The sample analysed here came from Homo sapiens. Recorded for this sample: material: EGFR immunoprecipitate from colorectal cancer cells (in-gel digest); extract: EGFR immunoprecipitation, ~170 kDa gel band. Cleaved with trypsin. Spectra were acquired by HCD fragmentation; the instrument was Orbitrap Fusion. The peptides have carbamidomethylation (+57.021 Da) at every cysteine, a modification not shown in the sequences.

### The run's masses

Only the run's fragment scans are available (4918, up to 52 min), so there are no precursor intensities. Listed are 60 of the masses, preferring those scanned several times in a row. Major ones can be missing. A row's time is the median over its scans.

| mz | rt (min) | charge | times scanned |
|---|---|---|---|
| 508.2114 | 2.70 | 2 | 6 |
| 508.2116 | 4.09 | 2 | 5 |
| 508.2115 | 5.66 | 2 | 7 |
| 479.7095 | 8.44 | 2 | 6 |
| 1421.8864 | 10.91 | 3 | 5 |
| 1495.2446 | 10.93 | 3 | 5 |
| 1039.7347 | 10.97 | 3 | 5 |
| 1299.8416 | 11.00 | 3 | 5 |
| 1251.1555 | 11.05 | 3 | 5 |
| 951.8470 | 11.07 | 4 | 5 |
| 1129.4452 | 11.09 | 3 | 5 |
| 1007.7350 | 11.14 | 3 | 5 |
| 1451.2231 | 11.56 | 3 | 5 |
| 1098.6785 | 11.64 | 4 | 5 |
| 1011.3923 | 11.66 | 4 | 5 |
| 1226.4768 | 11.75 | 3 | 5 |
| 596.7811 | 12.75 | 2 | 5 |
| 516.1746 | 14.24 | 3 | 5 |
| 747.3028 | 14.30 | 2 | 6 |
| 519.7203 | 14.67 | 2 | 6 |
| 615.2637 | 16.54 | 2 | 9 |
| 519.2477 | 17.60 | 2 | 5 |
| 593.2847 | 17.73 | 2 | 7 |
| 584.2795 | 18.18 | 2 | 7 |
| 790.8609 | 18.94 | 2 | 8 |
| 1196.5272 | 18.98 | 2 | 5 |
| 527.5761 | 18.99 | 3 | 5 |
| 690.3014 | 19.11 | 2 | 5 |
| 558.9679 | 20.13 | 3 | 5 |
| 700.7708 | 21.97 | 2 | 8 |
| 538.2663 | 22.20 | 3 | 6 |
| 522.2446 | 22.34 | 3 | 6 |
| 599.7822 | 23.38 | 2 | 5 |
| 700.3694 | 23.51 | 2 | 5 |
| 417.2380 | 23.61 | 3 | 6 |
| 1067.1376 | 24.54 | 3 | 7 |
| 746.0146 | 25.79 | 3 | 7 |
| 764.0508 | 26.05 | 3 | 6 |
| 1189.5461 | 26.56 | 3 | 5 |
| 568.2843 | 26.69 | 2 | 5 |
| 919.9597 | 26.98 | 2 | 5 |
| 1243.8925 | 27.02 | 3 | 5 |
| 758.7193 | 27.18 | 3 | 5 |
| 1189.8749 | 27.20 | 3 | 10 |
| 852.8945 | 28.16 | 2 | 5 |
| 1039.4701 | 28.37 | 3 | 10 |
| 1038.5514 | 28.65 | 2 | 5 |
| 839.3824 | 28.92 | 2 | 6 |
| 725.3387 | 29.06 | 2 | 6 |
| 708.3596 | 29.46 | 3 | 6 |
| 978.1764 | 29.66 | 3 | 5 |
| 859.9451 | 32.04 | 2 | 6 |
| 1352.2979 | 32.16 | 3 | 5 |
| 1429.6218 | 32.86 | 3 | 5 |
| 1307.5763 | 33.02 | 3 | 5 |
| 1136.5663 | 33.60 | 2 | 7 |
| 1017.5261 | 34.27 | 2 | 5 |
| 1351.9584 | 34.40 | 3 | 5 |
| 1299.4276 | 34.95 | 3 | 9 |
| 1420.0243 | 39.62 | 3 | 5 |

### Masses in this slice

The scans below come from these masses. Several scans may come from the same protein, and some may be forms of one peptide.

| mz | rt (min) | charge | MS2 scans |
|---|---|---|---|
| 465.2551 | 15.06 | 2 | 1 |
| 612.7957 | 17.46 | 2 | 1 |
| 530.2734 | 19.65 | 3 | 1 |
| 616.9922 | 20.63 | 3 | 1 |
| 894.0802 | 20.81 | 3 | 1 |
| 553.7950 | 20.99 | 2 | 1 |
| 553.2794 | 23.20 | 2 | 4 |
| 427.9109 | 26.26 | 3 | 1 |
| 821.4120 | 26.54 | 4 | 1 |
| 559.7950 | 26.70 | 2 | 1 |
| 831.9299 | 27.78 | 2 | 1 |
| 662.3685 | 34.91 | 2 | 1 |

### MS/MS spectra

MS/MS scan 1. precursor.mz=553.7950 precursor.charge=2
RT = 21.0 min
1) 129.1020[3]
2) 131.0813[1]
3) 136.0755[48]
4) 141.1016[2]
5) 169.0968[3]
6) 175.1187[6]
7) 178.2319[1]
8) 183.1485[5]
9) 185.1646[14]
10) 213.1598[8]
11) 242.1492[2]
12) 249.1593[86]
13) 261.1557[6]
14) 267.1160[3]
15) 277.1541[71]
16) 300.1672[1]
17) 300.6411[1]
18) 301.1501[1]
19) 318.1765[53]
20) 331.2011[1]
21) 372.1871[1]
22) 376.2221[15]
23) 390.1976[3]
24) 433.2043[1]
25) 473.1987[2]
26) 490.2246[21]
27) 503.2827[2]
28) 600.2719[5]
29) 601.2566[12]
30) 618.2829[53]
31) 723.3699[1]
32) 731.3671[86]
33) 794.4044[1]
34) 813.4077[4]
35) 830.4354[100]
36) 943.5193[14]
Peptide: YLVIQGDE(+14.02)R
P(correct): 90%
Annotation: y_1 = 175.12, y_2 = 318.18, y_3 = 433.20, y_4 = 490.22, y_5 = 618.28, y_6 = 731.37, y_7 = 830.44, y_8 = 943.52, b_2 = 277.15, b_3 = 376.22, y_2-H2O = 300.17, y_2-NH3 = 301.15, y_4-NH3 = 473.20, y_5-H2O = 600.27, y_5-NH3 = 601.26, y_5-H2O(2+) = 300.64, y_7-NH3 = 813.41, a_2 = 249.16, int LV-CO = 185.16, int LV = 213.16, int IQ = 242.15, immonium Y = 136.08

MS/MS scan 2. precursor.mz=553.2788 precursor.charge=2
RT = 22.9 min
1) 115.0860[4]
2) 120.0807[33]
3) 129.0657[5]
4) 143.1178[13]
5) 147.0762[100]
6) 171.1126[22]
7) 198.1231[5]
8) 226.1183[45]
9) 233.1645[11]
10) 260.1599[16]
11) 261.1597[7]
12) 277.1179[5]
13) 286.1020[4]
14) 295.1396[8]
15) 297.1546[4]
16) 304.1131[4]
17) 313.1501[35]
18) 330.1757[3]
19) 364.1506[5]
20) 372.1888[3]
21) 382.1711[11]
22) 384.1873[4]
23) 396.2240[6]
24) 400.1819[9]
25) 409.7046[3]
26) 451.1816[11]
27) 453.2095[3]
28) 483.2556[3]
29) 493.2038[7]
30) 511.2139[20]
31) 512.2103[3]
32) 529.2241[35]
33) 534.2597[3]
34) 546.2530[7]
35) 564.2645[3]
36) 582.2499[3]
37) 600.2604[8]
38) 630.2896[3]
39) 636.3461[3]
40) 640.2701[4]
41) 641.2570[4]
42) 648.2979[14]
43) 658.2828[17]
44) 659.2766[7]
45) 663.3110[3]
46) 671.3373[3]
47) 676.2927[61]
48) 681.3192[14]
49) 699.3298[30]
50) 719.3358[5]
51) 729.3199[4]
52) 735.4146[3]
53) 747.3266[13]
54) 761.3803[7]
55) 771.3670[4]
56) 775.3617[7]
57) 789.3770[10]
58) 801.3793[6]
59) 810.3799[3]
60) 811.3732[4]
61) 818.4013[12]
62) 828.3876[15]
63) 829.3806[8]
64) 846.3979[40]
Peptide: VAPQSSEFIGA
P(correct): 99%
Annotation: y_2 = 147.08, y_3 = 260.16, b_2 = 171.11, b_4 = 396.22, b_5 = 483.26, b_7 = 699.33, b_8 = 846.40, y_2-H2O = 129.07, b_7-H2O = 681.32, b_8-H2O = 828.39, a_2 = 143.12, a_7 = 671.34, a_8 = 818.40, int SSE-H2O = 286.10, int PQS-H2O = 295.14, int APQ = 297.15, int SSE = 304.11, int PQS = 313.15, int SEF = 364.15, int APQS = 384.19, int PQSS = 400.18, int SSEF = 451.18, int PQSSE = 529.22, int PQSSEF = 676.29, immonium F = 120.08

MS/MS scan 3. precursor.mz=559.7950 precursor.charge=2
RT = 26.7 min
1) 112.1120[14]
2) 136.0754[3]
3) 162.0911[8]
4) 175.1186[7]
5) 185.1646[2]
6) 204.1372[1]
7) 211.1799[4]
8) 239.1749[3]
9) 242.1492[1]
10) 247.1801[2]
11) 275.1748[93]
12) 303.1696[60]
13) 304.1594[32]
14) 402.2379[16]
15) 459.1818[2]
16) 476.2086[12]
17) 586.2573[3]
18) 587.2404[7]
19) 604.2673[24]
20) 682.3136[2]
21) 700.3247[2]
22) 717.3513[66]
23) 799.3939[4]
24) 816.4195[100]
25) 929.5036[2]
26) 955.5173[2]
Peptide: (+26.02)-YLVIQGDER
P(correct): 85%
Annotation: y_1 = 175.12, y_2 = 304.16, y_4 = 476.21, y_5 = 604.27, y_6 = 717.35, y_7 = 816.42, y_8 = 929.50, b_2 = 303.17, b_3 = 402.24, y_4-NH3 = 459.18, y_5-H2O = 586.26, y_5-NH3 = 587.24, y_6-NH3 = 700.32, y_7-NH3 = 799.39, a_1 = 162.09, a_2 = 275.17, int IQ = 242.15, immonium Y = 136.08

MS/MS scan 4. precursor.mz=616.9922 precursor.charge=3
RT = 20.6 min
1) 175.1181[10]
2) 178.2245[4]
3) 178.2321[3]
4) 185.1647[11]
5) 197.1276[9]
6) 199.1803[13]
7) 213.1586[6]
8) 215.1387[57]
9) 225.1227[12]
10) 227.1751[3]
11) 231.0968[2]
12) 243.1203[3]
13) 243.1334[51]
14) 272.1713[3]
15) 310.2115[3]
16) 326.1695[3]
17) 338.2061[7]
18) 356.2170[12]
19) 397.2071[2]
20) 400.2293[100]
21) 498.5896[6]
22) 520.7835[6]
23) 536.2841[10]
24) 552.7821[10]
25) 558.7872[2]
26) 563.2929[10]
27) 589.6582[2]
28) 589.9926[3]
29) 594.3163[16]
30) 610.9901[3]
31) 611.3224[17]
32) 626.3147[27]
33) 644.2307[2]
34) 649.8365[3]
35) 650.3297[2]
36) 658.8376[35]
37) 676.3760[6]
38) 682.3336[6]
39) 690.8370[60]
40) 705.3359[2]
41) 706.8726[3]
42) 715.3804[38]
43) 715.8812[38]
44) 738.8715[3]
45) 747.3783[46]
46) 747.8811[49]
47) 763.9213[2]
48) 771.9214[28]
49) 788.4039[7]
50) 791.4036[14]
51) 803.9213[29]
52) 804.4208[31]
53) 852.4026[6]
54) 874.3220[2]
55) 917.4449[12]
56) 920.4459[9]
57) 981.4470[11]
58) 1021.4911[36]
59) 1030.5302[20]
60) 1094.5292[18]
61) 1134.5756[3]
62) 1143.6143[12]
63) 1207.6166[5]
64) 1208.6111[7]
Peptide: ELIIEFSKM(+15.99)ARDPQR
P(correct): 40%
Annotation: y_1 = 175.12, y_3 = 400.23, y_9(2+) = 552.78, y_10(2+) = 626.31, y_11(2+) = 690.84, y_12(2+) = 747.38, y_12(3+) = 498.59, y_13(2+) = 803.92, y_13(3+) = 536.28, b_2 = 243.13, b_3 = 356.22, y_9-CH4SO(2+) = 520.78, y_10-CH4SO(2+) = 594.32, y_11-CH4SO(2+) = 658.84, y_12-CH4SO(2+) = 715.38, y_12-NH3(2+) = 738.87, y_13-CH4SO(2+) = 771.92, b_2-H2O = 225.12, b_3-H2O = 338.21, a_2 = 215.14, p-H2O(3+) = 610.99, int LI-CO = 199.18, int LI = 227.18, y_12-CH4SO(2+)+i = 715.88, y_12(2+)+i = 747.88, y_13(2+)+i = 804.42

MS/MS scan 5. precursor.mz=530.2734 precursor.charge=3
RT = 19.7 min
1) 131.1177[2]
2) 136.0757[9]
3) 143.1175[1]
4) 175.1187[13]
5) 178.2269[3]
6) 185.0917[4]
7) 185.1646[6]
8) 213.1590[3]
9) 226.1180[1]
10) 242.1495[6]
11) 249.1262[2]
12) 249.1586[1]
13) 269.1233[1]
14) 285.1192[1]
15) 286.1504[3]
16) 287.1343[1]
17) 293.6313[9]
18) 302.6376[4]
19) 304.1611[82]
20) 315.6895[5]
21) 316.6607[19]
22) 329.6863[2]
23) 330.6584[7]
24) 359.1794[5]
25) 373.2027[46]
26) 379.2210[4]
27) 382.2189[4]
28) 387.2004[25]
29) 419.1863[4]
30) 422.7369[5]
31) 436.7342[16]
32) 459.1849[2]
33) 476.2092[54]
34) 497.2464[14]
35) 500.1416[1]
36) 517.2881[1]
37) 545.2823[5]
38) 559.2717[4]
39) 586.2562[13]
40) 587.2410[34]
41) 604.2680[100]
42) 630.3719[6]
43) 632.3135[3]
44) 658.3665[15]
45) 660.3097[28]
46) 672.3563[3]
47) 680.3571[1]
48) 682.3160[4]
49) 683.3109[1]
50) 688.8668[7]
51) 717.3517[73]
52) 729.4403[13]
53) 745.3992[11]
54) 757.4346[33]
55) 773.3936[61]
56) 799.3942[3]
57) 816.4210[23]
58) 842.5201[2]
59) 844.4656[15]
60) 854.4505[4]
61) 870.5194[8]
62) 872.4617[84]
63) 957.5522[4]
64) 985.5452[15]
Relative to scan 3, this peptide measures about 470.22 Da heavier. The peaks in common include scan 3's y_1, y_2, y_4, y_5, y_6 and y_7. Shifted by that mass: scan 3's b_2 to 773.39 (b_6 here), b_3 to 872.46 (b_7 here).
Peptide: DPQRYLVIQGDER
P(correct): 99%
Annotation: y_1 = 175.12, y_2 = 304.16, y_3 = 419.19, y_4 = 476.21, y_5 = 604.27, y_5(2+) = 302.64, y_6 = 717.35, y_6(2+) = 359.18, y_7 = 816.42, y_11(2+) = 688.87, b_4 = 497.25, b_4(2+) = 249.13, b_5 = 660.31, b_5(2+) = 330.66, b_6 = 773.39, b_6(2+) = 387.20, b_7 = 872.46, b_7(2+) = 436.73, b_8 = 985.55, y_2-H2O = 286.15, y_2-NH3 = 287.13, y_4-NH3 = 459.18, y_5-H2O = 586.26, y_5-NH3 = 587.24, y_5-H2O(2+) = 293.63, y_7-NH3 = 799.39, y_11-NH3(2+) = 680.36, b_7-H2O = 854.45, a_2 = 185.09, a_5 = 632.31, a_6 = 745.40, a_7 = 844.47, a_8 = 957.55, int LV-CO = 185.16, int LV = 213.16, int PQ = 226.12, int IQ = 242.15, int PQR = 382.22, int PQRY = 545.28, int PQRYL = 658.37, int PQRYLV = 757.43, immonium Y = 136.08

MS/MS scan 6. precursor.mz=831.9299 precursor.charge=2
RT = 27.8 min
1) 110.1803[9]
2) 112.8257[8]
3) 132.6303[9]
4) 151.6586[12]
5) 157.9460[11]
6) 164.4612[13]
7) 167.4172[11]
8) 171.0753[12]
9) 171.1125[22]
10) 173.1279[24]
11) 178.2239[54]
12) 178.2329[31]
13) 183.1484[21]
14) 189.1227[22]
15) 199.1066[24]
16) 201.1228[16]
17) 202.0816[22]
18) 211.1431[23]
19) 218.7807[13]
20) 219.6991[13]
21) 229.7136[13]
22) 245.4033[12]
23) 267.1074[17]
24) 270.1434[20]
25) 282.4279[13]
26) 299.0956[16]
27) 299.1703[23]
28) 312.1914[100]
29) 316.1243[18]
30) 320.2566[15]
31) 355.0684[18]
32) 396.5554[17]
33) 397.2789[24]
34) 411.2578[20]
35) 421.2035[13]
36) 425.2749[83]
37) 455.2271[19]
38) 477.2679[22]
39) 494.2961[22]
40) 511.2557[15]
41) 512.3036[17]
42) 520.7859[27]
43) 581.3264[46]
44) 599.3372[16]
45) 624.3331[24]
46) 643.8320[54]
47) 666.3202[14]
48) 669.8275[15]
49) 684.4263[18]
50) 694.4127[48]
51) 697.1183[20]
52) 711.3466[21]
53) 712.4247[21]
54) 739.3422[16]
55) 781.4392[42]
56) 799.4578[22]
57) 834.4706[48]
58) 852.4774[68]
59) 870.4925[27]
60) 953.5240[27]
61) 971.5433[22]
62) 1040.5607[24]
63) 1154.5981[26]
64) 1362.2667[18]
Peptide: TPLLSSLSATSNNSTVA
P(correct): 99%
Annotation: y_2 = 189.12, b_2 = 199.11, b_3 = 312.19, b_4 = 425.27, b_5 = 512.30, b_6 = 599.34, b_7 = 712.42, b_8 = 799.46, b_9 = 870.49, b_10 = 971.54, b_5-H2O = 494.30, b_6-H2O = 581.33, b_7-H2O = 694.41, b_8-H2O = 781.44, b_9-H2O = 852.48, b_10-H2O = 953.52, b_11-H2O = 1040.56, b_12-H2O = 1154.60, a_2 = 171.11, a_4 = 397.28, a_7 = 684.43, int LS-CO = 173.13, int PL-CO = 183.15, int LS = 201.12, int SN = 202.08, int PL = 211.14, int SNN = 316.12, int PLLS = 411.26

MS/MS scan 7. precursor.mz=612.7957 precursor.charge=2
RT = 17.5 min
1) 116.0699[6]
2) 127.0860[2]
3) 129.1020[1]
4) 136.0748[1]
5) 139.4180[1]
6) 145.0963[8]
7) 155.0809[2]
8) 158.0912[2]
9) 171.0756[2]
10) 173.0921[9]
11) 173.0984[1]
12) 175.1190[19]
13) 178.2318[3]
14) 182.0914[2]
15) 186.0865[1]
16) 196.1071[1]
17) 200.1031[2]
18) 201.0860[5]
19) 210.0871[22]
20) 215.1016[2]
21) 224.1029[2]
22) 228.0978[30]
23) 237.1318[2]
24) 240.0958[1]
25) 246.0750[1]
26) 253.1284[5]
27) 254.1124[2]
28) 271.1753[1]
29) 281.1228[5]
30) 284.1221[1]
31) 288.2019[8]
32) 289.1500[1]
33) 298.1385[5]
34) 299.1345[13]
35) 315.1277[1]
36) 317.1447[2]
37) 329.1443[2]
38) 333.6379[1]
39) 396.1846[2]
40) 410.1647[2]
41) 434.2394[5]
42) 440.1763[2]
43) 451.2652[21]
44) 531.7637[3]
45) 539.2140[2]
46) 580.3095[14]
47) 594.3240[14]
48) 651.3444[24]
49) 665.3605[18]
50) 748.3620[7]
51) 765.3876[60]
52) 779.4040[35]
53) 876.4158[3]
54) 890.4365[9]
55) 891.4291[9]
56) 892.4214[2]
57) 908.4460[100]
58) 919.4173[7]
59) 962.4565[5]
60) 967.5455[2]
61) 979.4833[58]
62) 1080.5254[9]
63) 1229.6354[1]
Peptide: GSTAE(+14.02)NAEYLR
P(correct): 90%
Annotation: y_1 = 175.12, y_2 = 288.20, y_3 = 451.27, y_4 = 580.31, y_5 = 651.34, y_6 = 765.39, y_7 = 908.45, y_8 = 979.48, y_9 = 1080.53, b_4 = 317.14, y_1-NH3 = 158.09, y_2-NH3 = 271.18, y_3-NH3 = 434.24, y_6-NH3 = 748.36, y_7-H2O = 890.44, y_8-NH3 = 962.46, y_9-H2O(2+) = 531.76, b_3-H2O = 228.10, b_4-H2O = 299.13, a_4 = 289.15, int TA-CO = 145.10, int TA-H2O = 155.08, int TA = 173.09, int NA = 186.09, int AE = 201.09, int AE(+14.02) = 215.10, int NAE = 315.13, int AE(+14.02)N = 329.14, immonium Y = 136.07

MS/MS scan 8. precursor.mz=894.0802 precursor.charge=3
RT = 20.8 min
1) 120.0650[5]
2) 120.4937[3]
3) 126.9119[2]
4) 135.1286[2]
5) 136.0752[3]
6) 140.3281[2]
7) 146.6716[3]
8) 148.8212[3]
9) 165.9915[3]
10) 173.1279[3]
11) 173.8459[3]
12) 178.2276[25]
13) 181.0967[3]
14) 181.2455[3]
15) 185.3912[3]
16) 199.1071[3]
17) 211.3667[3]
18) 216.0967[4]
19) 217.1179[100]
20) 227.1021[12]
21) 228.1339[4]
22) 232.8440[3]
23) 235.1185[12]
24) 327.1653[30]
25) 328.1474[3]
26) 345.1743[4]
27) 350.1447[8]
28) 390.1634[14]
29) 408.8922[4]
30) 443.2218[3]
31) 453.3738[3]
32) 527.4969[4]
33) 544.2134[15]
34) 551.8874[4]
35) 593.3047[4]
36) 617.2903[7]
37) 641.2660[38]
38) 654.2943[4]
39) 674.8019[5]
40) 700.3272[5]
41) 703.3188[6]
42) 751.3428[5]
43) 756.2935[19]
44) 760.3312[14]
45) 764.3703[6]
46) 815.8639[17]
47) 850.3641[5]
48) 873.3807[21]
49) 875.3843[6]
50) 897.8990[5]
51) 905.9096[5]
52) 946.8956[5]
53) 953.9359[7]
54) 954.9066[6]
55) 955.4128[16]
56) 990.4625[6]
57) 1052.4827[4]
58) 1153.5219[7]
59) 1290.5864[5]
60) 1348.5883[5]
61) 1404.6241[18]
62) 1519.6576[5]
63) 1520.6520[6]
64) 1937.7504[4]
Peptide: DPHYQDPHSTAVGNPEYLNTVQPT
P(correct): 90%
Annotation: y_1 = 120.07, y_2 = 217.12, y_3 = 345.17, b_3 = 350.14, b_5 = 641.27, b_6 = 756.29, b_12 = 1348.59, b_12(2+) = 674.80, b_13(2+) = 703.32, b_14 = 1519.66, b_14(2+) = 760.33, b_16(2+) = 873.38, b_17(2+) = 954.91, y_2-H2O = 199.11, y_3-H2O = 327.17, y_3-NH3 = 328.15, int NT = 216.10, int PE = 227.10, int LN = 228.13, int PH = 235.12, int PEY = 390.16, int NTVQ = 443.22, int HYQD = 544.21, int PHSTAV = 593.30, int PEYLN = 617.29, immonium Y = 136.08, b_14+i = 1520.65

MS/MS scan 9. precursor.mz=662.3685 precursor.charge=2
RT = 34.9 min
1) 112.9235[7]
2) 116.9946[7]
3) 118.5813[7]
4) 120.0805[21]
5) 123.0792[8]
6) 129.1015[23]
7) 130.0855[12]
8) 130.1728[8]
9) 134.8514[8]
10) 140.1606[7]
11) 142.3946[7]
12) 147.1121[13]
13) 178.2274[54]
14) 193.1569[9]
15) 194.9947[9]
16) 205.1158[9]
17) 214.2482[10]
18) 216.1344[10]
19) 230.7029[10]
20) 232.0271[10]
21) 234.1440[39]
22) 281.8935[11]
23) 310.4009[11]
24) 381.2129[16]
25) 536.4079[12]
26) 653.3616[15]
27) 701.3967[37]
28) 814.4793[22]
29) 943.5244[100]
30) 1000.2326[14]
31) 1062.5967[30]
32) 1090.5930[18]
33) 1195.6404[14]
Peptide: (+42.01)-FRELIIEFSK
P(correct): 70%
Annotation: y_1 = 147.11, y_2 = 234.14, y_3 = 381.21, b_5 = 701.40, b_6 = 814.48, b_7 = 943.52, b_8 = 1090.59, y_1-H2O = 129.10, y_1-NH3 = 130.09, y_2-H2O = 216.13, a_8 = 1062.60, p-H2O(2+) = 653.36, immonium F = 120.08

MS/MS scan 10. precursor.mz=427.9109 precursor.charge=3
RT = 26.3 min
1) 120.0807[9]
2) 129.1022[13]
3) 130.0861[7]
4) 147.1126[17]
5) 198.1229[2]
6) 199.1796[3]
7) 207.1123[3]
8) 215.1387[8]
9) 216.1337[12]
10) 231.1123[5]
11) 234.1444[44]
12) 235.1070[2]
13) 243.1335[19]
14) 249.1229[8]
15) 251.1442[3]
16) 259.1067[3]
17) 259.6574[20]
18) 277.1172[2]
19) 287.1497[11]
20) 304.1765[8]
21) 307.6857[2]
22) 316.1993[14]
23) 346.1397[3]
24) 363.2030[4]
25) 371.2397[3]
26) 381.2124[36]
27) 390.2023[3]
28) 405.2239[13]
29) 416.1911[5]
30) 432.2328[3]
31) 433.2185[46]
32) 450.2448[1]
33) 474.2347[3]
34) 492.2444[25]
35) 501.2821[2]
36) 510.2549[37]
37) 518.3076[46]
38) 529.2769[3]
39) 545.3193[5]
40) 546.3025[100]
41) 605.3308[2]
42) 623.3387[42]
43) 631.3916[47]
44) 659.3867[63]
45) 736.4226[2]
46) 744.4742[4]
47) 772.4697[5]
Peptide: FRELIIEFSK
P(correct): 99%
Annotation: y_1 = 147.11, y_2 = 234.14, y_3 = 381.21, y_4 = 510.25, y_5 = 623.34, y_6 = 736.42, b_2 = 304.18, b_3 = 433.22, b_4 = 546.30, b_5 = 659.39, b_6 = 772.47, y_1-H2O = 129.10, y_1-NH3 = 130.09, y_2-H2O = 216.13, y_3-H2O = 363.20, y_4-H2O = 492.24, y_5-H2O = 605.33, b_2-NH3 = 287.15, b_3-NH3 = 416.19, b_4-NH3 = 529.28, a_3 = 405.22, a_4 = 518.31, a_5 = 631.39, a_6 = 744.47, int FS-CO = 207.11, int EL-CO = 215.14, int FS = 235.11, int EL = 243.13, int EF-CO = 249.12, int EF-H2O = 259.11, int EF = 277.12, int IEF = 390.20, immonium F = 120.08

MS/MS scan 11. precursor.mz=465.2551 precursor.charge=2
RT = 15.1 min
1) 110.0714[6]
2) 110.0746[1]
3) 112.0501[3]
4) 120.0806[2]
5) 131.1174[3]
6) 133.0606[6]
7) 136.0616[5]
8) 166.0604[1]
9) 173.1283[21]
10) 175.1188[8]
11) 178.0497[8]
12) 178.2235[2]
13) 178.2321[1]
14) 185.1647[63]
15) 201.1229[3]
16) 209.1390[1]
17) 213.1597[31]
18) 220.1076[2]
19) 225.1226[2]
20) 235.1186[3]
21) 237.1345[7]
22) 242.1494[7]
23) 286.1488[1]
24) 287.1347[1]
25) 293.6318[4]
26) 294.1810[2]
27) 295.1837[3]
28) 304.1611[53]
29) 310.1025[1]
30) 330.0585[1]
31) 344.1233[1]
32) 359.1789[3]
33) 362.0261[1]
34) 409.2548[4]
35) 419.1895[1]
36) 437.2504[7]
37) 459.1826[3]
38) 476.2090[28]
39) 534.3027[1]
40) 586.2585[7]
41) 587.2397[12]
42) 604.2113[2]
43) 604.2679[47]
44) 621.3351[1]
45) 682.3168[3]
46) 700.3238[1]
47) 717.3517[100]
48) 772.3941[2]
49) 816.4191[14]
Relative to scan 5, the neutral mass is about 659.30 Da lighter. Shared peaks include scan 5's y_1, y_2, y_3, y_4, y_5, y_6, y_6(2+) and y_7. Shifted by that mass: that scan's b_7 to 213.16 (b_2 here).
Peptide: LVIQGDER
P(correct): 99%
Annotation: y_1 = 175.12, y_2 = 304.16, y_3 = 419.19, y_4 = 476.21, y_5 = 604.27, y_6 = 717.35, y_6(2+) = 359.18, y_7 = 816.42, b_2 = 213.16, y_2-H2O = 286.15, y_2-NH3 = 287.13, y_4-NH3 = 459.18, y_5-H2O = 586.26, y_5-NH3 = 587.24, y_5-H2O(2+) = 293.63, y_6-NH3 = 700.32, a_2 = 185.16, int IQ = 242.15

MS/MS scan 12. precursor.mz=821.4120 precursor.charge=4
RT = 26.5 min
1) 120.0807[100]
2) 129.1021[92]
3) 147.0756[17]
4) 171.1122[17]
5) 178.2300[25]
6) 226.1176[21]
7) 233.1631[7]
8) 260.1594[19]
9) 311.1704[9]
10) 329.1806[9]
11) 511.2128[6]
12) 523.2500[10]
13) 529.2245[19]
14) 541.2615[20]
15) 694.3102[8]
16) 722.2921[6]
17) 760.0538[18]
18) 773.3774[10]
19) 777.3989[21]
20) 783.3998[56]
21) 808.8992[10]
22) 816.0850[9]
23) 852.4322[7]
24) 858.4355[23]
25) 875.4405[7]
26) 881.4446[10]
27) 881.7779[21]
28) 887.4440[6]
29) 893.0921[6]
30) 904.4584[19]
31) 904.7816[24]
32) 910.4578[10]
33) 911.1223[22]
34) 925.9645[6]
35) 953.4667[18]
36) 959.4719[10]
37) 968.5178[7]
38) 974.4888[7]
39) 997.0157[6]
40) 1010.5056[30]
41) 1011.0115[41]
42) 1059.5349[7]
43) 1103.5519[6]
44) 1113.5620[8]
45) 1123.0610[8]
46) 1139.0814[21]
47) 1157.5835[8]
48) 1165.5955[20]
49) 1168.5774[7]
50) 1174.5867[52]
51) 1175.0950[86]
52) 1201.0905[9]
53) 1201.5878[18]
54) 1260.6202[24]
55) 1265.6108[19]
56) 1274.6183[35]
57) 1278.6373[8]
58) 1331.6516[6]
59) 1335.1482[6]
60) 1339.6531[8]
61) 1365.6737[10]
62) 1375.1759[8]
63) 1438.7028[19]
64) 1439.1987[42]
Peptide: EAKPN(+0.98)GIFKGSTAENAEYLRVAPQSSEFIGA
P(correct): 90%
Annotation: y_2 = 147.08, y_3 = 260.16, b_3 = 329.18, b_5 = 541.26, b_8 = 858.44, b_15(2+) = 773.38, b_16(2+) = 808.90, b_21(2+) = 1139.08, b_22(2+) = 1174.59, b_22(3+) = 783.40, b_25(3+) = 887.44, b_27(2+) = 1438.70, b_27(3+) = 959.47, b_3-H2O = 311.17, b_5-H2O = 523.25, b_9-H2O = 968.52, b_11-NH3 = 1113.56, b_22-H2O(2+) = 1165.60, b_24-NH3(2+) = 1278.64, b_26-NH3(2+) = 1365.67, int PQSSE = 529.22, immonium F = 120.08, b_22(2+)+i = 1175.10, b_27(2+)+i = 1439.20

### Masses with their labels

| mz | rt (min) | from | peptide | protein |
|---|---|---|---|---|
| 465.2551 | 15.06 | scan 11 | LVIQGDER | EGFR |
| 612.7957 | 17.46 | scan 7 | GSTAE(+14.02)NAEYLR | EGFR |
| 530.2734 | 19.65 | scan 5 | DPQRYLVIQGDER | EGFR |
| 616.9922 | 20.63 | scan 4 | ELIIEFSKM(+15.99)ARDPQR (only a guess) | EGFR, if the peptide is right |
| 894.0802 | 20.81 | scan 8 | DPHYQDPHSTAVGNPEYLNTVQPT | EGFR |
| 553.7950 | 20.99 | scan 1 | YLVIQGDE(+14.02)R | EGFR |
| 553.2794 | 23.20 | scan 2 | VAPQSSEFIGA | EGFR |
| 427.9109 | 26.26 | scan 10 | FRELIIEFSK | EGFR |
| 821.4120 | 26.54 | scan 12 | EAKPN(+0.98)GIFKGSTAENAEYLRVAPQSSEFIGA | EGFR |
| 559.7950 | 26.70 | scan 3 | (+26.02)-YLVIQGDER | EGFR |
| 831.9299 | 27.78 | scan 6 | TPLLSSLSATSNNSTVA | EGFR |
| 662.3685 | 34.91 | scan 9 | (+42.01)-FRELIIEFSK (uncertain) | EGFR, if the peptide is right |

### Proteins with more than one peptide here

- Scans 1, 2, 3, 5, 6, 7, 8, 10, 11 and 12: 9 peptides of Epidermal growth factor receptor (EGFR, P00533). These scans cover residues 961-970, 974-986, 1032-1048, 1122-1145 and 1180-1210 of its 1210 residues. Scans 4 and 9 may belong here too.